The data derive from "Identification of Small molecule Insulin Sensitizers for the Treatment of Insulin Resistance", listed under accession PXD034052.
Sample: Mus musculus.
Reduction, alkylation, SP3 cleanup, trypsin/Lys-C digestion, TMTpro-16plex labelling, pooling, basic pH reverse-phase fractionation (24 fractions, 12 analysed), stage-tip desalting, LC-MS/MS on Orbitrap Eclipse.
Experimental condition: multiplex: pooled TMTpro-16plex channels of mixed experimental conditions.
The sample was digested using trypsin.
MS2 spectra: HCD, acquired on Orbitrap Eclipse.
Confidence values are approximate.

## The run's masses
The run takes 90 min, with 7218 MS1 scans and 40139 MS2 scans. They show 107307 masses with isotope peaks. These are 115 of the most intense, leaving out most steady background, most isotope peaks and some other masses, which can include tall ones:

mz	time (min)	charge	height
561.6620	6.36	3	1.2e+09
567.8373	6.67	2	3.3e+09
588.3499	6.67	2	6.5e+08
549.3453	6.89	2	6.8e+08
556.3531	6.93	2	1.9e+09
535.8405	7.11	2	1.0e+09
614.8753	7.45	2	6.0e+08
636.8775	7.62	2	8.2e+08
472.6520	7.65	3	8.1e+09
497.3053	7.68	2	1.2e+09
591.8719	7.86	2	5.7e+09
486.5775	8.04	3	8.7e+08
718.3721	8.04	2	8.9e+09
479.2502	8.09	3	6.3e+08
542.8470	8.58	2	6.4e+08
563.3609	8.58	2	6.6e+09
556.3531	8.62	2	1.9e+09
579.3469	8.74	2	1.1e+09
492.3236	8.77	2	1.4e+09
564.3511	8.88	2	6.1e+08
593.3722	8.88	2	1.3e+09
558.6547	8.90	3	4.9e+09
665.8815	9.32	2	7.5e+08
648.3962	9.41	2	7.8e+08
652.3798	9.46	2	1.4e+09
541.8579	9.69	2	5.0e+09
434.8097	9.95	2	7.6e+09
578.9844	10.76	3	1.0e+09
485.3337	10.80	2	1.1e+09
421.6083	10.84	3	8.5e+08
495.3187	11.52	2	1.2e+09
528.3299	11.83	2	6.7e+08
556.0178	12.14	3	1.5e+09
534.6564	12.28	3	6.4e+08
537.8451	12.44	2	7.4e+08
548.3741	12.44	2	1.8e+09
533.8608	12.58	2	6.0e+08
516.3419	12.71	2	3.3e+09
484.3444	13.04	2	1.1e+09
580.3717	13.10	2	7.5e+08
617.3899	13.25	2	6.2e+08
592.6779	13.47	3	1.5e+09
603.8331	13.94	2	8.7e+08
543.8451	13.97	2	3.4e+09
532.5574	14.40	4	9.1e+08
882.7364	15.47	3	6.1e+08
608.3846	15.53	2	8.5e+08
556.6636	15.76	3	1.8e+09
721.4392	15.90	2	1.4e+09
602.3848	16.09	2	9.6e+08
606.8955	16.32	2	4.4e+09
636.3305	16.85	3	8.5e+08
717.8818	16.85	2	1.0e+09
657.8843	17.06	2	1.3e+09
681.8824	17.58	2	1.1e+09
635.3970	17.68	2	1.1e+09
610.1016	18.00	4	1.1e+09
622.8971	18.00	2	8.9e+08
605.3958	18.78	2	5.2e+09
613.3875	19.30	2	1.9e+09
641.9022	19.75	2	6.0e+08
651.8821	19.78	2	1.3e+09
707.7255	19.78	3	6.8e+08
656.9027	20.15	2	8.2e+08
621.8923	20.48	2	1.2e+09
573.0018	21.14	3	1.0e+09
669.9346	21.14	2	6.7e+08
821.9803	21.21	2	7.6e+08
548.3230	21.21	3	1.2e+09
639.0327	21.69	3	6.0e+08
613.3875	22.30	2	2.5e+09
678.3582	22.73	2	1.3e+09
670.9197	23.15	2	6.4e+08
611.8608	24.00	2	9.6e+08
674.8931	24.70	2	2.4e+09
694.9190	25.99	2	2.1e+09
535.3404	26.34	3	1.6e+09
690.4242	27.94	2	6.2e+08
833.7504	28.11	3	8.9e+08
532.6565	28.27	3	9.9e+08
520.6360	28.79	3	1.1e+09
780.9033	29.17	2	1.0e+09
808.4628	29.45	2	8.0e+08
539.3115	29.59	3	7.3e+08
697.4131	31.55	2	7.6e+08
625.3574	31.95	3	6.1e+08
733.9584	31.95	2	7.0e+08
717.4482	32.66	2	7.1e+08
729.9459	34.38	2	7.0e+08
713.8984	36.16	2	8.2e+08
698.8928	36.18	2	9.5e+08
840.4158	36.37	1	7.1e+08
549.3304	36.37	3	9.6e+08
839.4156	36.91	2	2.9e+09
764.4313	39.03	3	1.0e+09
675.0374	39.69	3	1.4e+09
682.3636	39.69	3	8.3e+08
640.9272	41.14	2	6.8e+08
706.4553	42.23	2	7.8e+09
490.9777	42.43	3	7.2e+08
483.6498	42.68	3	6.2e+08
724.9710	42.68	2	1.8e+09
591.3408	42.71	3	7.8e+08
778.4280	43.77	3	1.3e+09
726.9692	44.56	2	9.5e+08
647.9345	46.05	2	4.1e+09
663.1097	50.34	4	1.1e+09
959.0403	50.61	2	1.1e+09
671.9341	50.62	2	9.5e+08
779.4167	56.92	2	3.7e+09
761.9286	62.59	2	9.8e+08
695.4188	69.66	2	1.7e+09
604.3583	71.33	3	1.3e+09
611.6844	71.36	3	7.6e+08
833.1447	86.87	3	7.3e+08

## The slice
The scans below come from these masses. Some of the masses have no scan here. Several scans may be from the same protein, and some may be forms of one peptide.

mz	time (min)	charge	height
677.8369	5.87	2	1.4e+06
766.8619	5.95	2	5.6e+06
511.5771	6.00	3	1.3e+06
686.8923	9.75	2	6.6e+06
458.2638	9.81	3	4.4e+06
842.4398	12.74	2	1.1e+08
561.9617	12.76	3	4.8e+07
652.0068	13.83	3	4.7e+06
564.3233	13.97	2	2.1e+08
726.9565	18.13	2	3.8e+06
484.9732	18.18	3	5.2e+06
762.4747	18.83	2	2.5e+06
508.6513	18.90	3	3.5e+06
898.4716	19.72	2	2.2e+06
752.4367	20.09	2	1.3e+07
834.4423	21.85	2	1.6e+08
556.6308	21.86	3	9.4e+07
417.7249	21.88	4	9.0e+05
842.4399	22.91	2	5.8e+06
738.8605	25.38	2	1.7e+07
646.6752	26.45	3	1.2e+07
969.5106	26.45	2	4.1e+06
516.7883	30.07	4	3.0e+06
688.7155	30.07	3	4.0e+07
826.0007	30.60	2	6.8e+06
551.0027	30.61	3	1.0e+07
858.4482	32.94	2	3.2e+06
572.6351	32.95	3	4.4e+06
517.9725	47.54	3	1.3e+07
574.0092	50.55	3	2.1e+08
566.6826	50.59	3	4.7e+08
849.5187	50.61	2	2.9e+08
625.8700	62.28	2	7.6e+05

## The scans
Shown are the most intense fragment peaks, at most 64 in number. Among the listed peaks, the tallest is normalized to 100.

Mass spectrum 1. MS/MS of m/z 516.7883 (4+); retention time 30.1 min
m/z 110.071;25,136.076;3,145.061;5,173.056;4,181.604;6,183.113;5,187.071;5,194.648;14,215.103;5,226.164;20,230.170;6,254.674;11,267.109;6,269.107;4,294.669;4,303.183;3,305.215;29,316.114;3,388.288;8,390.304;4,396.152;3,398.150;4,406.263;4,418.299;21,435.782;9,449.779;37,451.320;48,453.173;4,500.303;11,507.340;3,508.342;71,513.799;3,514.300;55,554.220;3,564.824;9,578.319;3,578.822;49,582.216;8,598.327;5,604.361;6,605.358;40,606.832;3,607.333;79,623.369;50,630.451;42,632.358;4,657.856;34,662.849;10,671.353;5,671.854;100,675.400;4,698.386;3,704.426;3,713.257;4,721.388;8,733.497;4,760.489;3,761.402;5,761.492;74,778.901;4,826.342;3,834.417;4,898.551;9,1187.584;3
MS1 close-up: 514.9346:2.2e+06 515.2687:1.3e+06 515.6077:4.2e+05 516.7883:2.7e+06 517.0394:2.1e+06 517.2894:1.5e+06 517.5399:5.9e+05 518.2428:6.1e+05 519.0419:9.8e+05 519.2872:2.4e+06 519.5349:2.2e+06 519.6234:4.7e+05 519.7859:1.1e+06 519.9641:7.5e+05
Ion assignments: 451.320 [y1], 226.164 [y1^2], 508.342 [y2], 254.674 [y2^2], 623.369 [y3], 418.299 [b1], 630.451 [b3], 761.492 [b4], 898.551 [b5], 449.779 [b5^2], 514.300 [b6^2], 578.822 [b7^2], 607.333 [b8^2], 671.854 [b9^2], 721.388 [b10^2], 778.901 [b11^2], 605.358 [y3-H2O], 303.183 [y3-H2O^2], 704.426 [y4-H2O], 598.327 [b8-H2O^2], 662.849 [b9-H2O^2], 390.304 [a1], 733.497 [a4], 145.061 [DG-CO internal], 173.056 [DG internal], 187.071 [EG internal], 215.103 [VD internal], 267.109 [HE internal], 269.107 [MH internal], 316.114 [EEG internal], 396.152 [HEE internal], 398.150 [MHE internal], 453.173 [HEEG internal], 110.071 [imm(H)], 305.215 [cleaved tag]
Candidates:
- (tmtpro)-LVIMHEEGEVDGK(tmtpro) - high
Protein: Vinculin (Vcl, Q64727)

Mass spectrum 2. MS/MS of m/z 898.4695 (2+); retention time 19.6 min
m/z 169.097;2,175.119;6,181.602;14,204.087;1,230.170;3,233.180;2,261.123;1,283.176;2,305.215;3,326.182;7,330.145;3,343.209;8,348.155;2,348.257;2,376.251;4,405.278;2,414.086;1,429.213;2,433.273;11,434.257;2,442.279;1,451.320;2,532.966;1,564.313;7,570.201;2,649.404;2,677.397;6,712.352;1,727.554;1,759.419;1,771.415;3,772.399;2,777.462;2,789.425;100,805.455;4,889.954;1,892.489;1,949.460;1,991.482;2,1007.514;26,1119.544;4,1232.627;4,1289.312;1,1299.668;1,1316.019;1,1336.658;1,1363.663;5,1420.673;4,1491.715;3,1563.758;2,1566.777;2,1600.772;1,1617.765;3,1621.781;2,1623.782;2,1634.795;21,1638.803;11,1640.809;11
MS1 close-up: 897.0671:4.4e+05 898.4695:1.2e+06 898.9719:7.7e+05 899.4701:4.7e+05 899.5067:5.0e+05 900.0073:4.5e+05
Ion assignments: 175.119 [y1], 343.209 [y3], 442.279 [y4], 789.425 [y7], 991.482 [y9], 1119.544 [y10], 1232.627 [y11], 1363.663 [y12], 433.273 [b1], 564.313 [b2], 677.397 [b3], 805.455 [b4], 892.489 [b5], 1007.514 [b6], 326.182 [y3-NH3], 771.415 [y7-H2O], 772.399 [y7-NH3], 1336.658 [b9-H2O], 405.278 [a1], 649.404 [a3], 777.462 [a4], 889.954 [parent-NH3^2], 169.097 [PA internal], 261.123 [PY internal], 330.145 [PYS-H2O internal], 348.155 [PYS internal], 305.215 [cleaved tag]
Candidates:
- (tmtpro)-QMLQSDPYSVPAR - high
Protein: Vinculin (Vcl, Q64727)

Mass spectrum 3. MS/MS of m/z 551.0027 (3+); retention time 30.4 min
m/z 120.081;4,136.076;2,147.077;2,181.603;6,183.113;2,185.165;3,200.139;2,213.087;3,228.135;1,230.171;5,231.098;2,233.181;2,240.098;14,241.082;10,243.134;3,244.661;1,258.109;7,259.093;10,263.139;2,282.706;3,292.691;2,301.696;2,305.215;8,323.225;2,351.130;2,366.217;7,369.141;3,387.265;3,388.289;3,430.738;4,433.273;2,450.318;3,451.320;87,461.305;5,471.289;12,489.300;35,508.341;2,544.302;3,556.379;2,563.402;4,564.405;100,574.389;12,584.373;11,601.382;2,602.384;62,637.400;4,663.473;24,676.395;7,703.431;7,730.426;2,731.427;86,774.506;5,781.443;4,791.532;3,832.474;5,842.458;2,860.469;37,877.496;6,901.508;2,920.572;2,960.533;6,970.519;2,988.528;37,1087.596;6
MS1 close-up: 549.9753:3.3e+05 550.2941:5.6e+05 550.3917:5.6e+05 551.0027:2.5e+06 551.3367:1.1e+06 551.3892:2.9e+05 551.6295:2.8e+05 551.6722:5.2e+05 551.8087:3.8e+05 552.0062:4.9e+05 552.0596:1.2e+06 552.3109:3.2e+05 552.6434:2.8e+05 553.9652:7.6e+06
Ion assignments: 451.320 [y1], 564.405 [y2], 282.706 [y2^2], 663.473 [y3], 791.532 [y4], 920.572 [y5], 489.300 [b2], 602.384 [b3], 731.427 [b4], 860.469 [b5], 988.528 [b6], 1087.596 [b7], 774.506 [y4-NH3], 471.289 [b2-H2O], 584.373 [b3-H2O], 842.458 [b5-H2O], 970.519 [b6-H2O], 461.305 [a2], 574.389 [a3], 703.431 [a4], 832.474 [a5], 960.533 [a6], 200.139 [QV-CO internal], 228.135 [QV internal], 231.098 [EE-CO internal], 240.098 [EQ-H2O internal], 241.082 [EE-H2O internal], 243.134 [LE internal], 258.109 [EQ internal], 259.093 [EE internal], 305.215 [cleaved tag]
Candidates:
- (tmtpro)-PSLEEQVIK(tmtpro) - high
Protein: Kinectin (Ktn1, Q61595)

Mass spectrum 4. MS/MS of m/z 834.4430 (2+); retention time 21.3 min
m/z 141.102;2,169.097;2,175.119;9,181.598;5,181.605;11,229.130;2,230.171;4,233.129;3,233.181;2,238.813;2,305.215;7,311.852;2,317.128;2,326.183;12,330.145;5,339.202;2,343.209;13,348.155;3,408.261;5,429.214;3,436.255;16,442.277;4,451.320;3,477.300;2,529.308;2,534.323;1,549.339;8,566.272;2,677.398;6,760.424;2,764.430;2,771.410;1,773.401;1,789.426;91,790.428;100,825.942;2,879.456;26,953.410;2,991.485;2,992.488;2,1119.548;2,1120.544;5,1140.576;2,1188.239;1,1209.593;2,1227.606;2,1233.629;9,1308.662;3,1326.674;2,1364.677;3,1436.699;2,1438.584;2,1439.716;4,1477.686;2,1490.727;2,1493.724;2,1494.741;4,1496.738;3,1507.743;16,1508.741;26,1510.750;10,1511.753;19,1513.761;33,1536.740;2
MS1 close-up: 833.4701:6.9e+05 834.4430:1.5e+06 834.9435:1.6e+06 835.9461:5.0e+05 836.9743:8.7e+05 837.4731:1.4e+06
Against scan 2, the neutral mass is about 128.05 Da lighter. Shared peaks include that scan's y1, y3, y4, y7, y9 and y10. Moved by the same mass: scan 2's b2 to 436.255 (b1 here), b3 to 549.339 (b2 here), b4 to 677.398 (b3 here), b5 to 764.430 (b4 here), b6 to 879.456 (b5 here).
Ion assignments: 175.119 [y1], 343.209 [y3], 442.277 [y4], 529.308 [y5], 789.426 [y7], 991.485 [y9], 1119.548 [y10], 436.255 [b1], 549.339 [b2], 677.398 [b3], 764.430 [b4], 879.456 [b5], 229.130 [y2-NH3], 326.183 [y3-NH3], 771.410 [y7-H2O], 408.261 [a1], 330.145 [PYS-H2O internal], 348.155 [PYS internal], 305.215 [cleaved tag], 992.488 [y9 isotope]
Candidates:
- (tmtpro)-MLQSDPYSVPAR - high
Protein: Vinculin (Vcl, Q64727)

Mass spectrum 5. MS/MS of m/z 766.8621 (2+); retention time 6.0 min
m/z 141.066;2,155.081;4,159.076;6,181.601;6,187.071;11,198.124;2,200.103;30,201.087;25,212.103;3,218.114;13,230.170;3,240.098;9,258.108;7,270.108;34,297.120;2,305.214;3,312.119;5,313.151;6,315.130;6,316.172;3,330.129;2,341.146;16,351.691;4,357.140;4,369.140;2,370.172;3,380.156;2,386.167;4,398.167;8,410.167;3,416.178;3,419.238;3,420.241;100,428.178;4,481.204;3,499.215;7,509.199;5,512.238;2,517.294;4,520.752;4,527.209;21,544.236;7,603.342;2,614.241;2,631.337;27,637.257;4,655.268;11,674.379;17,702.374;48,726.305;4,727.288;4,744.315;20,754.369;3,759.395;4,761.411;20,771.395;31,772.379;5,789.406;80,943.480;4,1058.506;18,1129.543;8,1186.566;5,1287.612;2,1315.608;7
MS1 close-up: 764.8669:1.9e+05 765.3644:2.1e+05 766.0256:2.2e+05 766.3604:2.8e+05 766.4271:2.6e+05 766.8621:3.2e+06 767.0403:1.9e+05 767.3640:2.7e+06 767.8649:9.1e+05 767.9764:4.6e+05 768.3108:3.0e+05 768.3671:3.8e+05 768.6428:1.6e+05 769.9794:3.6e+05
Ion assignments: 218.114 [y2], 744.315 [y8], 420.241 [b1], 517.294 [b2], 631.337 [b3], 702.374 [b4], 789.406 [b5], 943.480 [b7], 1058.506 [b8], 1129.543 [b9], 1186.566 [b10], 1315.608 [b11], 200.103 [y2-H2O], 201.087 [y2-NH3], 330.129 [y3-NH3], 386.167 [y4-H2O], 726.305 [y8-H2O], 727.288 [y8-NH3], 771.395 [b5-H2O], 772.379 [b5-NH3], 603.342 [a3], 674.379 [a4], 761.411 [a5], 1287.612 [a11], 141.066 [AS-H2O internal], 155.081 [PG internal], 159.076 [AS internal], 187.071 [DA internal], 212.103 [PN internal], 240.098 [EQ-H2O internal], 258.108 [EQ internal], 270.108 [PGD internal], 297.120 [GEQ-H2O internal], 313.151 [ASPG internal], 315.130 [GEQ internal], 341.146 [PGDA internal], 357.140 [SPGD internal], 370.172 [PNAS internal], 398.167 [PGDAG internal], 527.209 [PGDAGE internal], 305.214 [cleaved tag]
Candidates:
- (tmtpro)-DPNASPGDAGEQA - high
Protein: Vinculin (Vcl, Q64727)

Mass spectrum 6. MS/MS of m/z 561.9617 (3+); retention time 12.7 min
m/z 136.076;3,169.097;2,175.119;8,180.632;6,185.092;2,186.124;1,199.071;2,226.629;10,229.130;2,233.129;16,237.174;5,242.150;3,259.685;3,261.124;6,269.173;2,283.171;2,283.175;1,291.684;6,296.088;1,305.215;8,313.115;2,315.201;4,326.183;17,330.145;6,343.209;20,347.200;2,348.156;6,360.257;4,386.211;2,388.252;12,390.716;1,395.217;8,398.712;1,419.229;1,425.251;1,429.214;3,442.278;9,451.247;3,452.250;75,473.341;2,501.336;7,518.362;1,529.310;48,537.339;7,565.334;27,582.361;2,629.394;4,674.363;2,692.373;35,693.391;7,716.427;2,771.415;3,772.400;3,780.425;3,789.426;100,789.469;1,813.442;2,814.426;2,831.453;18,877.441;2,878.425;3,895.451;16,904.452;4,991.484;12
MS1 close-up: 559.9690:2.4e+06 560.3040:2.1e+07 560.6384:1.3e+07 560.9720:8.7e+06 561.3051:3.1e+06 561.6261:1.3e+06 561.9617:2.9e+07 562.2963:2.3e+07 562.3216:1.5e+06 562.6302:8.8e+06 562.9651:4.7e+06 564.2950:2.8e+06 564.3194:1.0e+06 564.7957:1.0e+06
Compared with scan 4, the neutral mass is about 15.99 Da heavier. The peaks in common include that scan's y1, y3, y4, y5, y7 and y9. Shifted by that mass: scan 4's b1 to 452.250, b2 to 565.334, b3 to 693.391, b4 to 780.425, b5 to 895.451.
Ion assignments: 175.119 [y1], 343.209 [y3], 442.278 [y4], 529.310 [y5], 692.373 [y6], 789.426 [y7], 395.217 [y7^2], 904.452 [y8], 991.484 [y9], 452.250 [b1], 565.334 [b2], 693.391 [b3], 780.425 [b4], 895.451 [b5], 229.130 [y2-NH3], 326.183 [y3-NH3], 425.251 [y4-NH3], 674.363 [y6-H2O], 771.415 [y7-H2O], 772.400 [y7-NH3], 386.211 [y7-H2O^2], 501.336 [b2-CH4SO], 629.394 [b3-CH4SO], 716.427 [b4-CH4SO], 831.453 [b5-CH4SO], 877.441 [b5-H2O], 878.425 [b5-NH3], 537.339 [a2], 169.097 [PA internal], 233.129 [PY-CO internal], 242.150 [LQ internal], 261.124 [PY internal], 330.145 [PYS-H2O internal], 348.156 [PYS internal], 136.076 [imm(Y)], 305.215 [cleaved tag]
Candidates:
- (tmtpro)-M(ox)LQSDPYSVPAR - high
Protein: Vinculin (Vcl, Q64727)

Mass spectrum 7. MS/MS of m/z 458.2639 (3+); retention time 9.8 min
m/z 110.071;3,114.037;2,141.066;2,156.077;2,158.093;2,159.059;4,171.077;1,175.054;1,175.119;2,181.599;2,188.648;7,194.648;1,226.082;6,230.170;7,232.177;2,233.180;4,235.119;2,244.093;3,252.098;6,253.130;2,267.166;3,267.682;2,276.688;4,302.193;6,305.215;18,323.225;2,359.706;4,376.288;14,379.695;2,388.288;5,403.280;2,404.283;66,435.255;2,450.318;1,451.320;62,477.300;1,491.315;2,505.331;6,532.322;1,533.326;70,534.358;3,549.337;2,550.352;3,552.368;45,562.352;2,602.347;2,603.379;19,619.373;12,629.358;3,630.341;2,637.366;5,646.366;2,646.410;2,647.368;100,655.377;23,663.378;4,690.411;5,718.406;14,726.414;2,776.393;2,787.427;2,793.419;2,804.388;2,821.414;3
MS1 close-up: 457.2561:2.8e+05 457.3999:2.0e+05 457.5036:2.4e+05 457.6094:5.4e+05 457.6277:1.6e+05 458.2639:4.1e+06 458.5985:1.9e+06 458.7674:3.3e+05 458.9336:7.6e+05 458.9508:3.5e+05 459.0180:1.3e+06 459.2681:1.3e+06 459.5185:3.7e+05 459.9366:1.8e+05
Ion assignments: 451.320 [y1], 552.368 [y2], 276.688 [y2^2], 655.377 [y3], 726.414 [y4], 404.283 [b1], 533.326 [b2], 647.368 [b3], 718.406 [b4], 821.414 [b5], 534.358 [y2-H2O], 267.682 [y2-H2O^2], 637.366 [y3-H2O], 629.358 [b3-H2O], 630.341 [b3-NH3], 804.388 [b5-NH3], 376.288 [a1], 505.331 [a2], 619.373 [a3], 690.411 [a4], 793.419 [a5], 175.054 [AC internal], 226.082 [EN-H2O internal], 244.093 [EN internal], 305.215 [cleaved tag]
Candidates:
- (tmtpro)-VENACTK(tmtpro) - high
Protein: Vinculin (Vcl, Q64727)

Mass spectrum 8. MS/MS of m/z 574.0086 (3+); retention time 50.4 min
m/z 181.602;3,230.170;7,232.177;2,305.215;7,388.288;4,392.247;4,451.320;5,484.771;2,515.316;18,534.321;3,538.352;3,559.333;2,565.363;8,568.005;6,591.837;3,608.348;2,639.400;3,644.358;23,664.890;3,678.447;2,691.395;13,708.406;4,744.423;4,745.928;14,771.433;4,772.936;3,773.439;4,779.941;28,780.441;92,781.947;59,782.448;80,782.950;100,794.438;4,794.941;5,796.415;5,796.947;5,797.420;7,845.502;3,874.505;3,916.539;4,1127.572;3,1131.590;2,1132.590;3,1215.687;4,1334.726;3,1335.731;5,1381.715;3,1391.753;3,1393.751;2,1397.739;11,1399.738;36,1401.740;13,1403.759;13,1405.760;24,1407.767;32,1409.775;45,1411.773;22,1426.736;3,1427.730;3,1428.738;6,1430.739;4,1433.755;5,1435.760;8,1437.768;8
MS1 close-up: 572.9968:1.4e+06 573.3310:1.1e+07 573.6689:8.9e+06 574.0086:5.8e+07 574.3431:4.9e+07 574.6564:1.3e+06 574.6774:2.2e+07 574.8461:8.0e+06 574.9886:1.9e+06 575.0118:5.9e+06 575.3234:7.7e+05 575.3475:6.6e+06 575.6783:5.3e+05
Ion assignments: nothing assigned
Candidates: no reliable match

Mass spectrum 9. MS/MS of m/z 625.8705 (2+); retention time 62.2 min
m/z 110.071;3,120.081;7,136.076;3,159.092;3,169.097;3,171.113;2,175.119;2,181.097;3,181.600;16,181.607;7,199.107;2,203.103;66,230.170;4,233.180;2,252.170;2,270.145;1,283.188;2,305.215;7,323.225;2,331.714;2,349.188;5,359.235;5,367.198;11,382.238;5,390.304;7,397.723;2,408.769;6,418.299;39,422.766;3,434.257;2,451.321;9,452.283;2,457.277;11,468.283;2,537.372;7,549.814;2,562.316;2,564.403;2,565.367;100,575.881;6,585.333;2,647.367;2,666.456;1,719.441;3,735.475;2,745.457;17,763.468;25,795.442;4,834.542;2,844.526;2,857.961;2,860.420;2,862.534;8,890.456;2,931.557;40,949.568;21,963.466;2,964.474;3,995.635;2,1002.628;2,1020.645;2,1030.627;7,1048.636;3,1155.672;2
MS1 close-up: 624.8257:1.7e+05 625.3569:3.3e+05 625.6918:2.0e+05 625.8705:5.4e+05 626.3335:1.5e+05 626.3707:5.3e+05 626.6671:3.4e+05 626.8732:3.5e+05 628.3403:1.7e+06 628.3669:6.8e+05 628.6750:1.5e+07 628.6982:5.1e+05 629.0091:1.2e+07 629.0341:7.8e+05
Ion assignments: 203.103 [y2], 418.299 [b1], 565.367 [b2], 763.468 [b4], 862.534 [b5], 949.568 [b6], 1048.636 [b7], 745.457 [b4-H2O], 844.526 [b5-H2O], 931.557 [b6-H2O], 1030.627 [b7-H2O], 390.304 [a1], 537.372 [a2], 735.475 [a4], 834.542 [a5], 1020.645 [a7], 171.113 [PT-CO internal], 181.097 [PT-H2O internal], 199.107 [PT internal], 120.081 [imm(F)], 305.215 [cleaved tag]
Candidates:
- (tmtpro)-LFPTVSVPS - high
Protein: Kinectin (Ktn1, Q61595)

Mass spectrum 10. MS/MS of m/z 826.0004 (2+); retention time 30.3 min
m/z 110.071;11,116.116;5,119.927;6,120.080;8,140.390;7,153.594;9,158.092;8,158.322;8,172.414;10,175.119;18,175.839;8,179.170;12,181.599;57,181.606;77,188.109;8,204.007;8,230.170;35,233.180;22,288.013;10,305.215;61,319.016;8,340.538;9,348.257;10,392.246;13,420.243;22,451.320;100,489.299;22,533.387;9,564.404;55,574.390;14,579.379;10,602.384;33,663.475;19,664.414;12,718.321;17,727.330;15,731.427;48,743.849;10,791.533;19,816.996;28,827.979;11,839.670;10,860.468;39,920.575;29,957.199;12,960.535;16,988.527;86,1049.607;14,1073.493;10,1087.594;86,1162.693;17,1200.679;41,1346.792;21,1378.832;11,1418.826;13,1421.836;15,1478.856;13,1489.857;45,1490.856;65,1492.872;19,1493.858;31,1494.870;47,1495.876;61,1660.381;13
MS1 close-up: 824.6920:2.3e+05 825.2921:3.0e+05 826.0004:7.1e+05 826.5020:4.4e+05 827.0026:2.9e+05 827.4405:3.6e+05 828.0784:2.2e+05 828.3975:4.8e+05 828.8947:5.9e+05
Same neutral mass as scan 3, in a different charge state and at about the same time. Recurring here: that scan's b5, b6, b7, y1, y2, y3, y4 and y5.
Ion assignments: 451.320 [y1], 564.404 [y2], 663.475 [y3], 791.533 [y4], 920.575 [y5], 1049.607 [y6], 1162.693 [y7], 489.299 [b2], 602.384 [b3], 731.427 [b4], 860.468 [b5], 988.527 [b6], 1087.594 [b7], 1200.679 [b8], 574.390 [a3], 960.535 [a6], 816.996 [parent-H2O^2], 305.215 [cleaved tag]
Candidates:
- (tmtpro)-PSLEEQVIK(tmtpro) - high
Protein: Kinectin (Ktn1, Q61595)

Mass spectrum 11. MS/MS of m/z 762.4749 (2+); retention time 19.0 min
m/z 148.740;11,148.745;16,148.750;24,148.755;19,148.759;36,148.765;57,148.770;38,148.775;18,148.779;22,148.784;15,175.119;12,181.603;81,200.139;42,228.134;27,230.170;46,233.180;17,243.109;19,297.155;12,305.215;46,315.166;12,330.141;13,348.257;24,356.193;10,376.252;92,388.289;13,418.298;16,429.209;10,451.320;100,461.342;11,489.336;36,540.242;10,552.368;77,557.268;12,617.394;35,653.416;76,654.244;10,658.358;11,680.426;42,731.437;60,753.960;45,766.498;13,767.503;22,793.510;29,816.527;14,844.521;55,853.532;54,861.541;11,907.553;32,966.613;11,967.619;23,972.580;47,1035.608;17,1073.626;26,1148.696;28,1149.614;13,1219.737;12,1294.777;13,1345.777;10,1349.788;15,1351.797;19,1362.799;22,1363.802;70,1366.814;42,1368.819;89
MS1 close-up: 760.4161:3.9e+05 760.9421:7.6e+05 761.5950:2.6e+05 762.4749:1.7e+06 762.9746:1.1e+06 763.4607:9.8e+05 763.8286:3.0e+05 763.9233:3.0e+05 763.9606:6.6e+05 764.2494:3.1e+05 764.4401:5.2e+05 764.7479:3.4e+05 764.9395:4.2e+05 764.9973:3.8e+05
Ion assignments: 451.320 [y1], 552.368 [y2], 680.426 [y3], 793.510 [y4], 907.553 [y5], 1035.608 [y6], 1148.696 [y7], 376.252 [b1], 489.336 [b2], 617.394 [b3], 731.437 [b4], 844.521 [b5], 972.580 [b6], 1073.626 [b7], 348.257 [a1], 461.342 [a2], 816.527 [a5], 753.960 [parent-NH3^2], 356.193 [LQN internal], 305.215 [cleaved tag]
Candidates:
- (tmtpro)-ALQNLQTK(tmtpro) - high
Protein: Vinculin (Vcl, Q64727)

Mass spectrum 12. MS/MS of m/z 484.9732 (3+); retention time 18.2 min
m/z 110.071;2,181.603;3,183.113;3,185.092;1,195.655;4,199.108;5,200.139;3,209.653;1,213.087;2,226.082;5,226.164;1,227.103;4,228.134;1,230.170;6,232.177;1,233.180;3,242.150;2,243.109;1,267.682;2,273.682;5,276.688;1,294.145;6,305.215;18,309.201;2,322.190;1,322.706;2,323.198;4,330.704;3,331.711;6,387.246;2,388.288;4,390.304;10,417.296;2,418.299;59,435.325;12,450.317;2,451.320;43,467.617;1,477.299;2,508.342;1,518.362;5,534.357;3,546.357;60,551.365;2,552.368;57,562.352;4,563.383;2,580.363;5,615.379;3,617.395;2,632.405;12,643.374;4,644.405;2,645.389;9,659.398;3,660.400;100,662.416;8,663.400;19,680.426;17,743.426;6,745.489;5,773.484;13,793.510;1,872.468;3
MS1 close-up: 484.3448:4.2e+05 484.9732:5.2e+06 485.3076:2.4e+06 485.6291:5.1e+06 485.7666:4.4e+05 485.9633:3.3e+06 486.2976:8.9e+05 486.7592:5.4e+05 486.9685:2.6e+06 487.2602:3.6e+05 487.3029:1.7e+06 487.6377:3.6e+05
Compared with scan 11, the neutral mass is about 71.04 Da lighter. Recurring here: scan 11's y1, y2, y3 and y4. Moved by the same mass: scan 11's b2 to 418.299 (b1 here), b3 to 546.357 (b2 here), b4 to 660.400 (b3 here), b5 to 773.484 (b4 here).
Ion assignments: 451.320 [y1], 226.164 [y1^2], 552.368 [y2], 276.688 [y2^2], 680.426 [y3], 793.510 [y4], 418.299 [b1], 546.357 [b2], 660.400 [b3], 773.484 [b4], 534.357 [y2-H2O], 267.682 [y2-H2O^2], 662.416 [y3-H2O], 663.400 [y3-NH3], 331.711 [y3-H2O^2], 643.374 [b3-NH3], 390.304 [a1], 518.362 [a2], 632.405 [a3], 745.489 [a4], 200.139 [NL-CO internal], 228.134 [NL internal], 242.150 [LQ internal], 243.109 [QN internal], 305.215 [cleaved tag]
Candidates:
- (tmtpro)-LQNLQTK(tmtpro) - high
Protein: Vinculin (Vcl, Q64727)

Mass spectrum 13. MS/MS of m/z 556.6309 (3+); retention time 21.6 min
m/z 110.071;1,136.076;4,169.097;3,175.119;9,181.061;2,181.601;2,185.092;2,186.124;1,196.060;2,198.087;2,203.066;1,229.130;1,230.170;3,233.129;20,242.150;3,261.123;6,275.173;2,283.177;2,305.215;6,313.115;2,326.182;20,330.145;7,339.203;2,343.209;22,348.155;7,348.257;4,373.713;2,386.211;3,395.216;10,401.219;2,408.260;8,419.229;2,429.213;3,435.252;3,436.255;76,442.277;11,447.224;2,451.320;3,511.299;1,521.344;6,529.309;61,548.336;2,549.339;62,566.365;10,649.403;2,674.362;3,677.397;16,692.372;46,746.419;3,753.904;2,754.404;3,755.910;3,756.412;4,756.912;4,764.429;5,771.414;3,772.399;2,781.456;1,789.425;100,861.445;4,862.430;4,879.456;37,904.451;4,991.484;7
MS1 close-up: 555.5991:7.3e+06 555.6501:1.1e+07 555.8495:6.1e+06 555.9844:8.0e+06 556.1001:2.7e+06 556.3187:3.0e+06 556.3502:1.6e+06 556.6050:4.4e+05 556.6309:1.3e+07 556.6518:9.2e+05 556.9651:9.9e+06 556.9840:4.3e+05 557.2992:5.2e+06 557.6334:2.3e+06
The same neutral mass as scan 4, in a different charge state and at about the same time. Shared peaks include that scan's b4, b5, y1, y3, y4, y5, y7 and y9.
Ion assignments: 175.119 [y1], 343.209 [y3], 442.277 [y4], 529.309 [y5], 692.372 [y6], 789.425 [y7], 395.216 [y7^2], 904.451 [y8], 991.484 [y9], 436.255 [b1], 549.339 [b2], 677.397 [b3], 764.429 [b4], 879.456 [b5], 229.130 [y2-NH3], 326.182 [y3-NH3], 511.299 [y5-H2O], 674.362 [y6-H2O], 771.414 [y7-H2O], 772.399 [y7-NH3], 386.211 [y7-H2O^2], 746.419 [b4-H2O], 861.445 [b5-H2O], 862.430 [b5-NH3], 408.260 [a1], 521.344 [a2], 649.403 [a3], 169.097 [PA internal], 203.066 [SD internal], 233.129 [PY-CO internal], 242.150 [LQ internal], 261.123 [PY internal], 330.145 [PYS-H2O internal], 348.155 [PYS internal], 447.224 [PYSV internal], 136.076 [imm(Y)], 305.215 [cleaved tag]
Candidates:
- (tmtpro)-MLQSDPYSVPAR - high
Protein: Vinculin (Vcl, Q64727)

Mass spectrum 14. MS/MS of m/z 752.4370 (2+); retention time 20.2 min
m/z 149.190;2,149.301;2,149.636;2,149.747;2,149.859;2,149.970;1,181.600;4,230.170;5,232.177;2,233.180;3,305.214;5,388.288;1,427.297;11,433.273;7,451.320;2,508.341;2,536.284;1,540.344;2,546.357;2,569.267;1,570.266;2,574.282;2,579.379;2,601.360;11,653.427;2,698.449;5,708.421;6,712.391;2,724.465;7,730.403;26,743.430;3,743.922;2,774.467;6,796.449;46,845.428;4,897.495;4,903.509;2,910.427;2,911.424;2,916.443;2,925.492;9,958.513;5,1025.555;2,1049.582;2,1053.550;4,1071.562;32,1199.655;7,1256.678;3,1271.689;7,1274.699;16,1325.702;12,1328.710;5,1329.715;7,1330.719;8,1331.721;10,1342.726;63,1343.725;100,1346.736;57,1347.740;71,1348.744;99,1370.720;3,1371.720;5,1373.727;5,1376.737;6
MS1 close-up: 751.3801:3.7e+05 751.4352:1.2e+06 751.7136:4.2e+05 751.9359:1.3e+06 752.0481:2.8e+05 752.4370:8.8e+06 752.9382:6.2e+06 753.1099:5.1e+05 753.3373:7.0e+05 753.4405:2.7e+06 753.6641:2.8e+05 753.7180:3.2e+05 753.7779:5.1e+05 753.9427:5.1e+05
Ion assignments: 451.320 [y1], 508.341 [y2], 579.379 [y3], 708.421 [y4], 845.428 [y5], 958.513 [y6], 433.273 [b1], 546.357 [b2], 796.449 [b4], 925.492 [b5], 1053.550 [b7], 897.495 [a5], 1025.555 [a7], 743.430 [parent-H2O^2], 743.922 [parent-NH3^2], 305.214 [cleaved tag]
Candidates:
- (tmtpro)-QILDEAGK(tmtpro), carrying a sodium ion in place of a proton (+21.982 Da) at an undetermined site - low
Protein: Vinculin (Vcl, Q64727), if the peptide is right

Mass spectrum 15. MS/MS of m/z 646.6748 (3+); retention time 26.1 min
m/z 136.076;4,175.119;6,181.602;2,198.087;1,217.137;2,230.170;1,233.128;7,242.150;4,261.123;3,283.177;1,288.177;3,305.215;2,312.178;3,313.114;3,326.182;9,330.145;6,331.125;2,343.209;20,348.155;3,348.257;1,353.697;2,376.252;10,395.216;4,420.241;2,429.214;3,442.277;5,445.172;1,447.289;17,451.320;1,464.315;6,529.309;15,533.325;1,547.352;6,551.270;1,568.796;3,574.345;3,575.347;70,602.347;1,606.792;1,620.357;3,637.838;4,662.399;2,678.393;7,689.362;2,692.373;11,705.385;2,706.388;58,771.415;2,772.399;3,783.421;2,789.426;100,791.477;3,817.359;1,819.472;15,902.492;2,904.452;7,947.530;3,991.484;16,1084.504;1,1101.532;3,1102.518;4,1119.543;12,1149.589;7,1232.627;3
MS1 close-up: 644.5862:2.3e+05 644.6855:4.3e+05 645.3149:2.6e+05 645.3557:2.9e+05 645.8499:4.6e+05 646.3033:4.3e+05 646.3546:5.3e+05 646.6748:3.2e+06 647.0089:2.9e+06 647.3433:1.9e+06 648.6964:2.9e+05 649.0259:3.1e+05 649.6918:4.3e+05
Relative to scan 2, the neutral mass is about 142.08 Da heavier. Shared peaks include scan 2's y1, y3, y4, y7, y9, y10 and y11. Moved by the same mass: that scan's b1 to 575.347 (b3 here), b2 to 706.388 (b4 here), b3 to 819.472 (b5 here), b4 to 947.530 (b6 here), b6 to 1149.589 (b8 here).
Ion assignments: 175.119 [y1], 343.209 [y3], 442.277 [y4], 529.309 [y5], 692.373 [y6], 789.426 [y7], 395.216 [y7^2], 904.452 [y8], 991.484 [y9], 1119.543 [y10], 1232.627 [y11], 376.252 [b1], 447.289 [b2], 575.347 [b3], 706.388 [b4], 819.472 [b5], 947.530 [b6], 1149.589 [b8], 326.182 [y3-NH3], 771.415 [y7-H2O], 772.399 [y7-NH3], 1101.532 [y10-H2O], 1102.518 [y10-NH3], 551.270 [y10-H2O^2], 689.362 [b4-NH3], 348.257 [a1], 547.352 [a3], 678.393 [a4], 791.477 [a5], 233.128 [PY-CO internal], 242.150 [LQ internal], 261.123 [PY internal], 313.114 [QSD-H2O internal], 330.145 [PYS-H2O internal], 331.125 [QSD internal], 348.155 [PYS internal], 136.076 [imm(Y)], 305.215 [cleaved tag]
Candidates:
- (tmtpro)-AAQMLQSDPYSVPAR - high
Protein: Vinculin (Vcl, Q64727)

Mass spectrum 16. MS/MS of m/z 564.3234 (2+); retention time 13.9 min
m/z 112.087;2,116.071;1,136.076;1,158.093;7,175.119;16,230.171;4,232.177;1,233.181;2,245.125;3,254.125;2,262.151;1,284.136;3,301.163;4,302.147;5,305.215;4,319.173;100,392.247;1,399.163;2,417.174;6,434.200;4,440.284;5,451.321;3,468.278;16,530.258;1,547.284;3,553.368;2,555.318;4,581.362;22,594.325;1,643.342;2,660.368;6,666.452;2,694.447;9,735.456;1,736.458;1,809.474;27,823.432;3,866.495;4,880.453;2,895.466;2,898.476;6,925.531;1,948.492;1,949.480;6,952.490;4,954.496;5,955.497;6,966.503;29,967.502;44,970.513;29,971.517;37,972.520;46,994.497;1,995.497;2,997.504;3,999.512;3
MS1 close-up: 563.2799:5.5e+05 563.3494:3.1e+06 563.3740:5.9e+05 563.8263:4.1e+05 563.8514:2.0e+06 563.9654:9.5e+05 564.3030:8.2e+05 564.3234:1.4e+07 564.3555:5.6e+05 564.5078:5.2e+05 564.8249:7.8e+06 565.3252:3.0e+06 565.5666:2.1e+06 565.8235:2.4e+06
Ion assignments: 175.119 [y1], 262.151 [y2], 319.173 [y3], 434.200 [y4], 547.284 [y5], 660.368 [y6], 468.278 [b1], 581.362 [b2], 694.447 [b3], 809.474 [b4], 866.495 [b5], 158.093 [y1-NH3], 245.125 [y2-NH3], 301.163 [y3-H2O], 302.147 [y3-NH3], 417.174 [y4-NH3], 530.258 [y5-NH3], 643.342 [y6-NH3], 440.284 [a1], 553.368 [a2], 666.452 [a3], 555.318 [parent-H2O^2], 112.087 [imm(R-NH3)], 136.076 [imm(Y)], 305.215 [cleaved tag]
Candidates:
- (tmtpro)-YLIDGSR - high
Protein: Vinculin (Vcl, Q64727)

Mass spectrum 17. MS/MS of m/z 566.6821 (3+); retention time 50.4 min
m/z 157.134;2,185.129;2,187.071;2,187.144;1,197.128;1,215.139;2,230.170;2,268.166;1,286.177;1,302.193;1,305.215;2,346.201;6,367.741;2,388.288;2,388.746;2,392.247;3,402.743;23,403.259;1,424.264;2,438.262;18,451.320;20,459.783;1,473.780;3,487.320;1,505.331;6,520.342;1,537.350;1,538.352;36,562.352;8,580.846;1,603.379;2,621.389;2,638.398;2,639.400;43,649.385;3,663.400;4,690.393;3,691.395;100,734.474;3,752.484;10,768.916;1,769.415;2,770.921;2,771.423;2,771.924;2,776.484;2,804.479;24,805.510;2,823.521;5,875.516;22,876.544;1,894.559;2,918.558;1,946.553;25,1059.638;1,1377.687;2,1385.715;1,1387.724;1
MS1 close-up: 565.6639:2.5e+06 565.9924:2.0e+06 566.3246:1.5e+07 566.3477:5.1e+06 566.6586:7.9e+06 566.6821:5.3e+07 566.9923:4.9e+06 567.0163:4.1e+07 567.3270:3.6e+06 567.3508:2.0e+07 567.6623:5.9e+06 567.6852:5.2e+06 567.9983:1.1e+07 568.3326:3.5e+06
Ion assignments: 451.320 [y1], 538.352 [y2], 639.400 [y3], 752.484 [y4], 823.521 [y5], 894.559 [y6], 392.247 [b1], 505.331 [b2], 562.352 [b3], 691.395 [b4], 804.479 [b5], 875.516 [b6], 946.553 [b7], 1059.638 [b8], 520.342 [y2-H2O], 621.389 [y3-H2O], 734.474 [y4-H2O], 367.741 [y4-H2O^2], 805.510 [y5-H2O], 403.259 [y5-H2O^2], 876.544 [y6-H2O], 487.320 [b2-H2O], 663.400 [a4], 776.484 [a5], 918.558 [a7], 157.134 [IA-CO internal], 185.129 [IA internal], 187.071 [GE internal], 187.144 [LT-CO internal], 197.128 [LT-H2O internal], 215.139 [LT internal], 268.166 [ALT-H2O internal], 286.177 [ALT internal], 305.215 [cleaved tag]
Candidates:
- (tmtpro)-SLGEIAALTSK(tmtpro) - high
Protein: Vinculin (Vcl, Q64727)

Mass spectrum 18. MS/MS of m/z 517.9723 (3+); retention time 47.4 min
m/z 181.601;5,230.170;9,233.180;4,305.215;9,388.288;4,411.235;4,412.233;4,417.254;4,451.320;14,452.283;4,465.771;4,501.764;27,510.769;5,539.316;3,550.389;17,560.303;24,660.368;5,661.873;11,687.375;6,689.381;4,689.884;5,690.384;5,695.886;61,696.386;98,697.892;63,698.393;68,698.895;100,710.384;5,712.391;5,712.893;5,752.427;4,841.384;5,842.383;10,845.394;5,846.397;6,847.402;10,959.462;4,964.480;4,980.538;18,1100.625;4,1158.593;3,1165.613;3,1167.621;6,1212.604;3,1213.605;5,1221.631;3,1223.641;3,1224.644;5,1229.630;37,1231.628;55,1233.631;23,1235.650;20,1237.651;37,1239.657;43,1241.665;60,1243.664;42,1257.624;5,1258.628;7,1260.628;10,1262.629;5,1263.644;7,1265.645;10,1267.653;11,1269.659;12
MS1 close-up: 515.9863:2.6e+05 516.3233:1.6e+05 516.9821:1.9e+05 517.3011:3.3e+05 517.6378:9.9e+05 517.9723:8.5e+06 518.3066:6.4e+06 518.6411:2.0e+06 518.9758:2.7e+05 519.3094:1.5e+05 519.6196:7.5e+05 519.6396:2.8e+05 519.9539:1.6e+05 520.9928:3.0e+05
Ion assignments: 451.320 [y1], 550.389 [y2], 1100.625 [y7], 452.283 [b1], 539.316 [b2], 752.427 [b4], 305.215 [cleaved tag]
Candidates:
- (tmtpro)-FSVNLDVK(tmtpro) and a sodium ion in place of a proton (+21.982 Da), position not fixed by the fragments - low
Protein: Alpha-crystallin B chain (Cryab, P23927), if the peptide is right

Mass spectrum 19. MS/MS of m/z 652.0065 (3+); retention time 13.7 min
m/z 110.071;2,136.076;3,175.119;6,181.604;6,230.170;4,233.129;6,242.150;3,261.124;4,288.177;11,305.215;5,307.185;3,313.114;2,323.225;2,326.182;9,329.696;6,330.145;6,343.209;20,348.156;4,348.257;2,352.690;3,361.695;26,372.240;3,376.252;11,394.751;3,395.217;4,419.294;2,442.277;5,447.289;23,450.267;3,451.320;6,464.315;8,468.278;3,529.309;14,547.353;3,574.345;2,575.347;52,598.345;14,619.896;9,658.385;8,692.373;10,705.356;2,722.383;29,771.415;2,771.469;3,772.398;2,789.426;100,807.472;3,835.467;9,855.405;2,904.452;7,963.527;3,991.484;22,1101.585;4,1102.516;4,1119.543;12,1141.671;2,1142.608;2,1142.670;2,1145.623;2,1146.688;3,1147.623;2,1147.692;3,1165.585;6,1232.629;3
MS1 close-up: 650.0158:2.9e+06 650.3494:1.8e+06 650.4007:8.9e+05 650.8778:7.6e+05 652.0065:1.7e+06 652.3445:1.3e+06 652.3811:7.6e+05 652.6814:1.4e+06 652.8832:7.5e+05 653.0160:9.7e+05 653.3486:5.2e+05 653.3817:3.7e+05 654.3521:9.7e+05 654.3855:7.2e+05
Relative to scan 15, this peptide measures about 16.00 Da heavier. Recurring here: scan 15's y5, y6, y7, y7^2, y8, y9, y10 and y11. Shifted by that mass: that scan's b4 to 722.383, b5 to 835.467, b6 to 963.527, b8 to 1165.585.
Ion assignments: 175.119 [y1], 343.209 [y3], 442.277 [y4], 529.309 [y5], 692.373 [y6], 789.426 [y7], 395.217 [y7^2], 904.452 [y8], 991.484 [y9], 1119.543 [y10], 1232.629 [y11], 376.252 [b1], 447.289 [b2], 575.347 [b3], 722.383 [b4], 835.467 [b5], 963.527 [b6], 1165.585 [b8], 326.182 [y3-NH3], 771.415 [y7-H2O], 772.398 [y7-NH3], 1102.516 [y10-NH3], 658.385 [b4-CH4SO], 705.356 [b4-NH3], 771.469 [b5-CH4SO], 1101.585 [b8-CH4SO], 348.257 [a1], 419.294 [a2], 547.353 [a3], 807.472 [a5], 233.129 [PY-CO internal], 242.150 [LQ internal], 261.124 [PY internal], 330.145 [PYS-H2O internal], 348.156 [PYS internal], 136.076 [imm(Y)], 305.215 [cleaved tag]
Candidates:
- (tmtpro)-AAQM(ox)LQSDPYSVPAR - high
Protein: Vinculin (Vcl, Q64727)

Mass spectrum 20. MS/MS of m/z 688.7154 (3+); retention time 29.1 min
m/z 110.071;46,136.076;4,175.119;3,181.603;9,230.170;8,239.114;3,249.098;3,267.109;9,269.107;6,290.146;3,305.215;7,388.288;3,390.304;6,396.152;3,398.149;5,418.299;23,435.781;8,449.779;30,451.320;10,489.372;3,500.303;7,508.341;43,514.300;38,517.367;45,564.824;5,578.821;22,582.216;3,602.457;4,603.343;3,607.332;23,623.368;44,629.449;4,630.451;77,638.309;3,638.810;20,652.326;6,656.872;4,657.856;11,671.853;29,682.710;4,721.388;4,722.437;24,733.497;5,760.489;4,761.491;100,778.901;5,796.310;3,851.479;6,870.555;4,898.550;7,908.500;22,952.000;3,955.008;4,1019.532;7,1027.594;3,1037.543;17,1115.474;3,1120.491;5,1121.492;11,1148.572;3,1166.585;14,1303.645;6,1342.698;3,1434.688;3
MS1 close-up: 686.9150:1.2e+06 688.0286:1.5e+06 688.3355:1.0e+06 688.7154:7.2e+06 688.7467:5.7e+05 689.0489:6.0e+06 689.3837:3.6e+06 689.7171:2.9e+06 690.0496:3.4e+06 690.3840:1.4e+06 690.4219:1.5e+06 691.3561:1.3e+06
Same neutral mass as scan 1, at another charge. The peaks in common include scan 1's b7^2, b8^2, b9^2, b10^2, b11^2, y1, y2 and y3.
Ion assignments: 451.320 [y1], 508.341 [y2], 623.368 [y3], 722.437 [y4], 851.479 [y5], 908.500 [y6], 1037.543 [y7], 1166.585 [y8], 1303.645 [y9], 652.326 [y9^2], 1434.688 [y10], 418.299 [b1], 517.367 [b2], 630.451 [b3], 761.491 [b4], 898.550 [b5], 449.779 [b5^2], 1027.594 [b6], 514.300 [b6^2], 578.821 [b7^2], 607.332 [b8^2], 1342.698 [b9], 671.853 [b9^2], 721.388 [b10^2], 778.901 [b11^2], 1019.532 [y7-H2O], 1148.572 [y8-H2O], 390.304 [a1], 489.372 [a2], 602.457 [a3], 733.497 [a4], 870.555 [a5], 682.710 [parent-H2O^3], 239.114 [HE-CO internal], 249.098 [HE-H2O internal], 267.109 [HE internal], 269.107 [MH internal], 396.152 [HEE internal], 398.149 [MHE internal], 110.071 [imm(H)], 305.215 [cleaved tag]
Candidates:
- (tmtpro)-LVIMHEEGEVDGK(tmtpro) - high
Protein: Vinculin (Vcl, Q64727)

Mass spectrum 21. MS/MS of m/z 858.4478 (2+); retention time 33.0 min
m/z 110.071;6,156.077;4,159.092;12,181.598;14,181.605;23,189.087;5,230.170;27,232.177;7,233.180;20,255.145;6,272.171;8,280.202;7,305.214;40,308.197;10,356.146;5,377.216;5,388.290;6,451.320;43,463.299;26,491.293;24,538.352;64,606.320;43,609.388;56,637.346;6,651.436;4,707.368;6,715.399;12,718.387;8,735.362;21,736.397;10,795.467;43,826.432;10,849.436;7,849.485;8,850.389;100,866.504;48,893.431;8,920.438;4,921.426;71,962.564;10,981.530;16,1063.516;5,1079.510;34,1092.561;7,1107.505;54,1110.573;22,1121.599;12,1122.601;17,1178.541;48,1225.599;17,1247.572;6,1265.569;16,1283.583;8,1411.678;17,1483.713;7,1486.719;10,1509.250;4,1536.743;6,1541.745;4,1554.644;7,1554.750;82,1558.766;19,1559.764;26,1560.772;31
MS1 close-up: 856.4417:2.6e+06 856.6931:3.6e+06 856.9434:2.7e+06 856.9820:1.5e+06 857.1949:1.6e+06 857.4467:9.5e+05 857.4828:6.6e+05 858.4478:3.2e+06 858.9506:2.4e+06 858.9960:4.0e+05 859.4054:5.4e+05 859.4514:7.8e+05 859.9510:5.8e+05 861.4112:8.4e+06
Ion assignments: 451.320 [y1], 538.352 [y2], 609.388 [y3], 795.467 [y4], 866.504 [y5], 981.530 [y6], 1110.573 [y7], 1225.599 [y8], 491.293 [b1], 606.320 [b2], 735.362 [b3], 850.389 [b4], 921.426 [b5], 1107.505 [b6], 1178.541 [b7], 1265.569 [b8], 849.485 [y5-NH3], 1092.561 [y7-H2O], 1247.572 [b8-H2O], 463.299 [a1], 707.368 [a3], 893.431 [a5], 1079.510 [a6], 849.436 [parent-H2O^2], 159.092 [imm(W)], 305.214 [cleaved tag]
Candidates:
- (tmtpro)-WDEDAWASK(tmtpro) - high
Protein: Vinculin (Vcl, Q64727)

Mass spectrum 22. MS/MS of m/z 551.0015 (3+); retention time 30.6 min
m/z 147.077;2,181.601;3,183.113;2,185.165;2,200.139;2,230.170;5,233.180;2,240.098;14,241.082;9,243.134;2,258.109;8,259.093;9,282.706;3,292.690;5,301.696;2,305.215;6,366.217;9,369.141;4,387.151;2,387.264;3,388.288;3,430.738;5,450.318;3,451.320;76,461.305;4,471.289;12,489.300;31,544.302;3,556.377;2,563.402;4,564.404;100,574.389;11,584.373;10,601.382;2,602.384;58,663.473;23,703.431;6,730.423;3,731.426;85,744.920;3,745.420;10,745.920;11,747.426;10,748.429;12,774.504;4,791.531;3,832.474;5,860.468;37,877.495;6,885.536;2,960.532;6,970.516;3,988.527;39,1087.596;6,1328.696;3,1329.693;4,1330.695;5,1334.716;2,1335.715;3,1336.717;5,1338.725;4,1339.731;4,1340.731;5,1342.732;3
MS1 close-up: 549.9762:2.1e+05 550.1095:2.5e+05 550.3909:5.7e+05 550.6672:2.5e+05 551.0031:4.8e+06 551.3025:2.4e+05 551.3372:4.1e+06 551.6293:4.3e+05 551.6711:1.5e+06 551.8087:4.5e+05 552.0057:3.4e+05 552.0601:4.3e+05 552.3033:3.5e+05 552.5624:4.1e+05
The same neutral mass as scan 10, in a different charge state and at about the same time. Recurring here: scan 10's b4, b5, b6, b7, y1, y2, y3 and y4.
Ion assignments: 451.320 [y1], 564.404 [y2], 282.706 [y2^2], 663.473 [y3], 791.531 [y4], 489.300 [b2], 602.384 [b3], 731.426 [b4], 860.468 [b5], 988.527 [b6], 1087.596 [b7], 774.504 [y4-NH3], 471.289 [b2-H2O], 584.373 [b3-H2O], 970.516 [b6-H2O], 461.305 [a2], 574.389 [a3], 703.431 [a4], 832.474 [a5], 960.532 [a6], 240.098 [EQ-H2O internal], 241.082 [EE-H2O internal], 243.134 [LE internal], 258.109 [EQ internal], 259.093 [EE internal], 369.141 [EEQ-H2O internal], 387.151 [EEQ internal], 305.215 [cleaved tag]
Candidates:
- (tmtpro)-PSLEEQVIK(tmtpro) - high
Protein: Kinectin (Ktn1, Q61595)

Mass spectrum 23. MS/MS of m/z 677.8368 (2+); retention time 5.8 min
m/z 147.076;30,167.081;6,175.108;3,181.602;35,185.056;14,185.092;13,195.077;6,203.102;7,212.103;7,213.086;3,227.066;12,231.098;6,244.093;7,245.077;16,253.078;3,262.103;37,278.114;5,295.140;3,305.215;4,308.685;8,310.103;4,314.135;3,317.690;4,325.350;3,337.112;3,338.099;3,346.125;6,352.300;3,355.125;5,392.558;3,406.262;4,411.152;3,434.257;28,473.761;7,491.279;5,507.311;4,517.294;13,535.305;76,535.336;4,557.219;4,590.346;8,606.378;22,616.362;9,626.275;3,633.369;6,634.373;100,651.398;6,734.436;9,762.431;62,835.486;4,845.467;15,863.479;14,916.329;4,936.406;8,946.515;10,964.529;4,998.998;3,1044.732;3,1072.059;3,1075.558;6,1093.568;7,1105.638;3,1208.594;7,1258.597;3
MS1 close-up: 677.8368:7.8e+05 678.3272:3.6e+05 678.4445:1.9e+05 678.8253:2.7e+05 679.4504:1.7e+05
Ion assignments: 147.076 [y1], 262.103 [y2], 434.257 [b1], 535.305 [b2], 634.373 [b3], 762.431 [b4], 863.479 [b5], 964.529 [b6], 1093.568 [b7], 1208.594 [b8], 244.093 [y2-H2O], 245.077 [y2-NH3], 517.294 [b2-H2O], 616.362 [b3-H2O], 845.467 [b5-H2O], 946.515 [b6-H2O], 1075.558 [b7-H2O], 406.262 [a1], 507.311 [a2], 606.378 [a3], 734.436 [a4], 835.486 [a5], 175.108 [TT-CO internal], 185.092 [TT-H2O internal], 203.102 [TT internal], 213.086 [TE-H2O internal], 231.098 [TE internal], 346.125 [TED internal], 305.215 [cleaved tag]
Candidates:
- (tmtpro)-ETVQTTEDQ - high
Protein: Vinculin (Vcl, Q64727)

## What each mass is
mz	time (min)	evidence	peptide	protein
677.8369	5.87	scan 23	(tmtpro)-ETVQTTEDQ	Vcl
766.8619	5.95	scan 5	(tmtpro)-DPNASPGDAGEQA	Vcl
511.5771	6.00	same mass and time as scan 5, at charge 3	(tmtpro)-DPNASPGDAGEQA	Vcl
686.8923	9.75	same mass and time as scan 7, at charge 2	(tmtpro)-VENACTK(tmtpro)	Vcl
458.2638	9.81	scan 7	(tmtpro)-VENACTK(tmtpro)	Vcl
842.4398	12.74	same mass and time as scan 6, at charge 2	(tmtpro)-M(ox)LQSDPYSVPAR	Vcl
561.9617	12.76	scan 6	(tmtpro)-M(ox)LQSDPYSVPAR	Vcl
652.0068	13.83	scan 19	(tmtpro)-AAQM(ox)LQSDPYSVPAR	Vcl
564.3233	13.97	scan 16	(tmtpro)-YLIDGSR	Vcl
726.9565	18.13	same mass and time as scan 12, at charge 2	(tmtpro)-LQNLQTK(tmtpro)	Vcl
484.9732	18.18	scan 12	(tmtpro)-LQNLQTK(tmtpro)	Vcl
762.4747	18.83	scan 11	(tmtpro)-ALQNLQTK(tmtpro)	Vcl
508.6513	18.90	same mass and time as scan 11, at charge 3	(tmtpro)-ALQNLQTK(tmtpro)	Vcl
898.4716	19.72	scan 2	(tmtpro)-QMLQSDPYSVPAR	Vcl
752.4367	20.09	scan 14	(tmtpro)-QILDEAGK(tmtpro) with a sodium ion in place of a proton (+21.982 Da); the site is not settled (only a guess)	Vcl, if the peptide is right
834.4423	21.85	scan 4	(tmtpro)-MLQSDPYSVPAR	Vcl
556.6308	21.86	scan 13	(tmtpro)-MLQSDPYSVPAR	Vcl
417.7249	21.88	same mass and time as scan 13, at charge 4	(tmtpro)-MLQSDPYSVPAR	Vcl
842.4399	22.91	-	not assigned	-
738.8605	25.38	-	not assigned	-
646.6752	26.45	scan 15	(tmtpro)-AAQMLQSDPYSVPAR	Vcl
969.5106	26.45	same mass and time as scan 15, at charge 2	(tmtpro)-AAQMLQSDPYSVPAR	Vcl
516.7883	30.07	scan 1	(tmtpro)-LVIMHEEGEVDGK(tmtpro)	Vcl
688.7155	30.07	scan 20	(tmtpro)-LVIMHEEGEVDGK(tmtpro)	Vcl
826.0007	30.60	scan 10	(tmtpro)-PSLEEQVIK(tmtpro)	Ktn1
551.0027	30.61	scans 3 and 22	(tmtpro)-PSLEEQVIK(tmtpro)	Ktn1
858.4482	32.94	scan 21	(tmtpro)-WDEDAWASK(tmtpro)	Vcl
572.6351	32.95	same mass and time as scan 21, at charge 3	(tmtpro)-WDEDAWASK(tmtpro)	Vcl
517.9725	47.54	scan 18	(tmtpro)-FSVNLDVK(tmtpro), carrying a sodium ion in place of a proton (+21.982 Da) at an undetermined site (only a guess)	Cryab, if the peptide is right
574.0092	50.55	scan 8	not assigned	-
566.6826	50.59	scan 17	(tmtpro)-SLGEIAALTSK(tmtpro)	Vcl
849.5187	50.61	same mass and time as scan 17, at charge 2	(tmtpro)-SLGEIAALTSK(tmtpro)	Vcl
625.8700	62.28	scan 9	(tmtpro)-LFPTVSVPS	Ktn1

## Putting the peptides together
- Scans 1, 2, 4, 5, 6, 7, 11, 12, 13, 15, 16, 17, 19, 20, 21 and 23: 12 peptides of Vinculin (Vcl, Q64727). These scans cover residues 23-35, 60-68, 81-87, 91-105, 107-113, 253-261, 286-298, 434-444 and 469-476 of its 1066 residues. Scan 14 may belong here too.
- Scans 3, 9, 10 and 22: 2 peptides of Kinectin (Ktn1, Q61595). These scans cover residues 123-131 and 1055-1063 of its 1327 residues.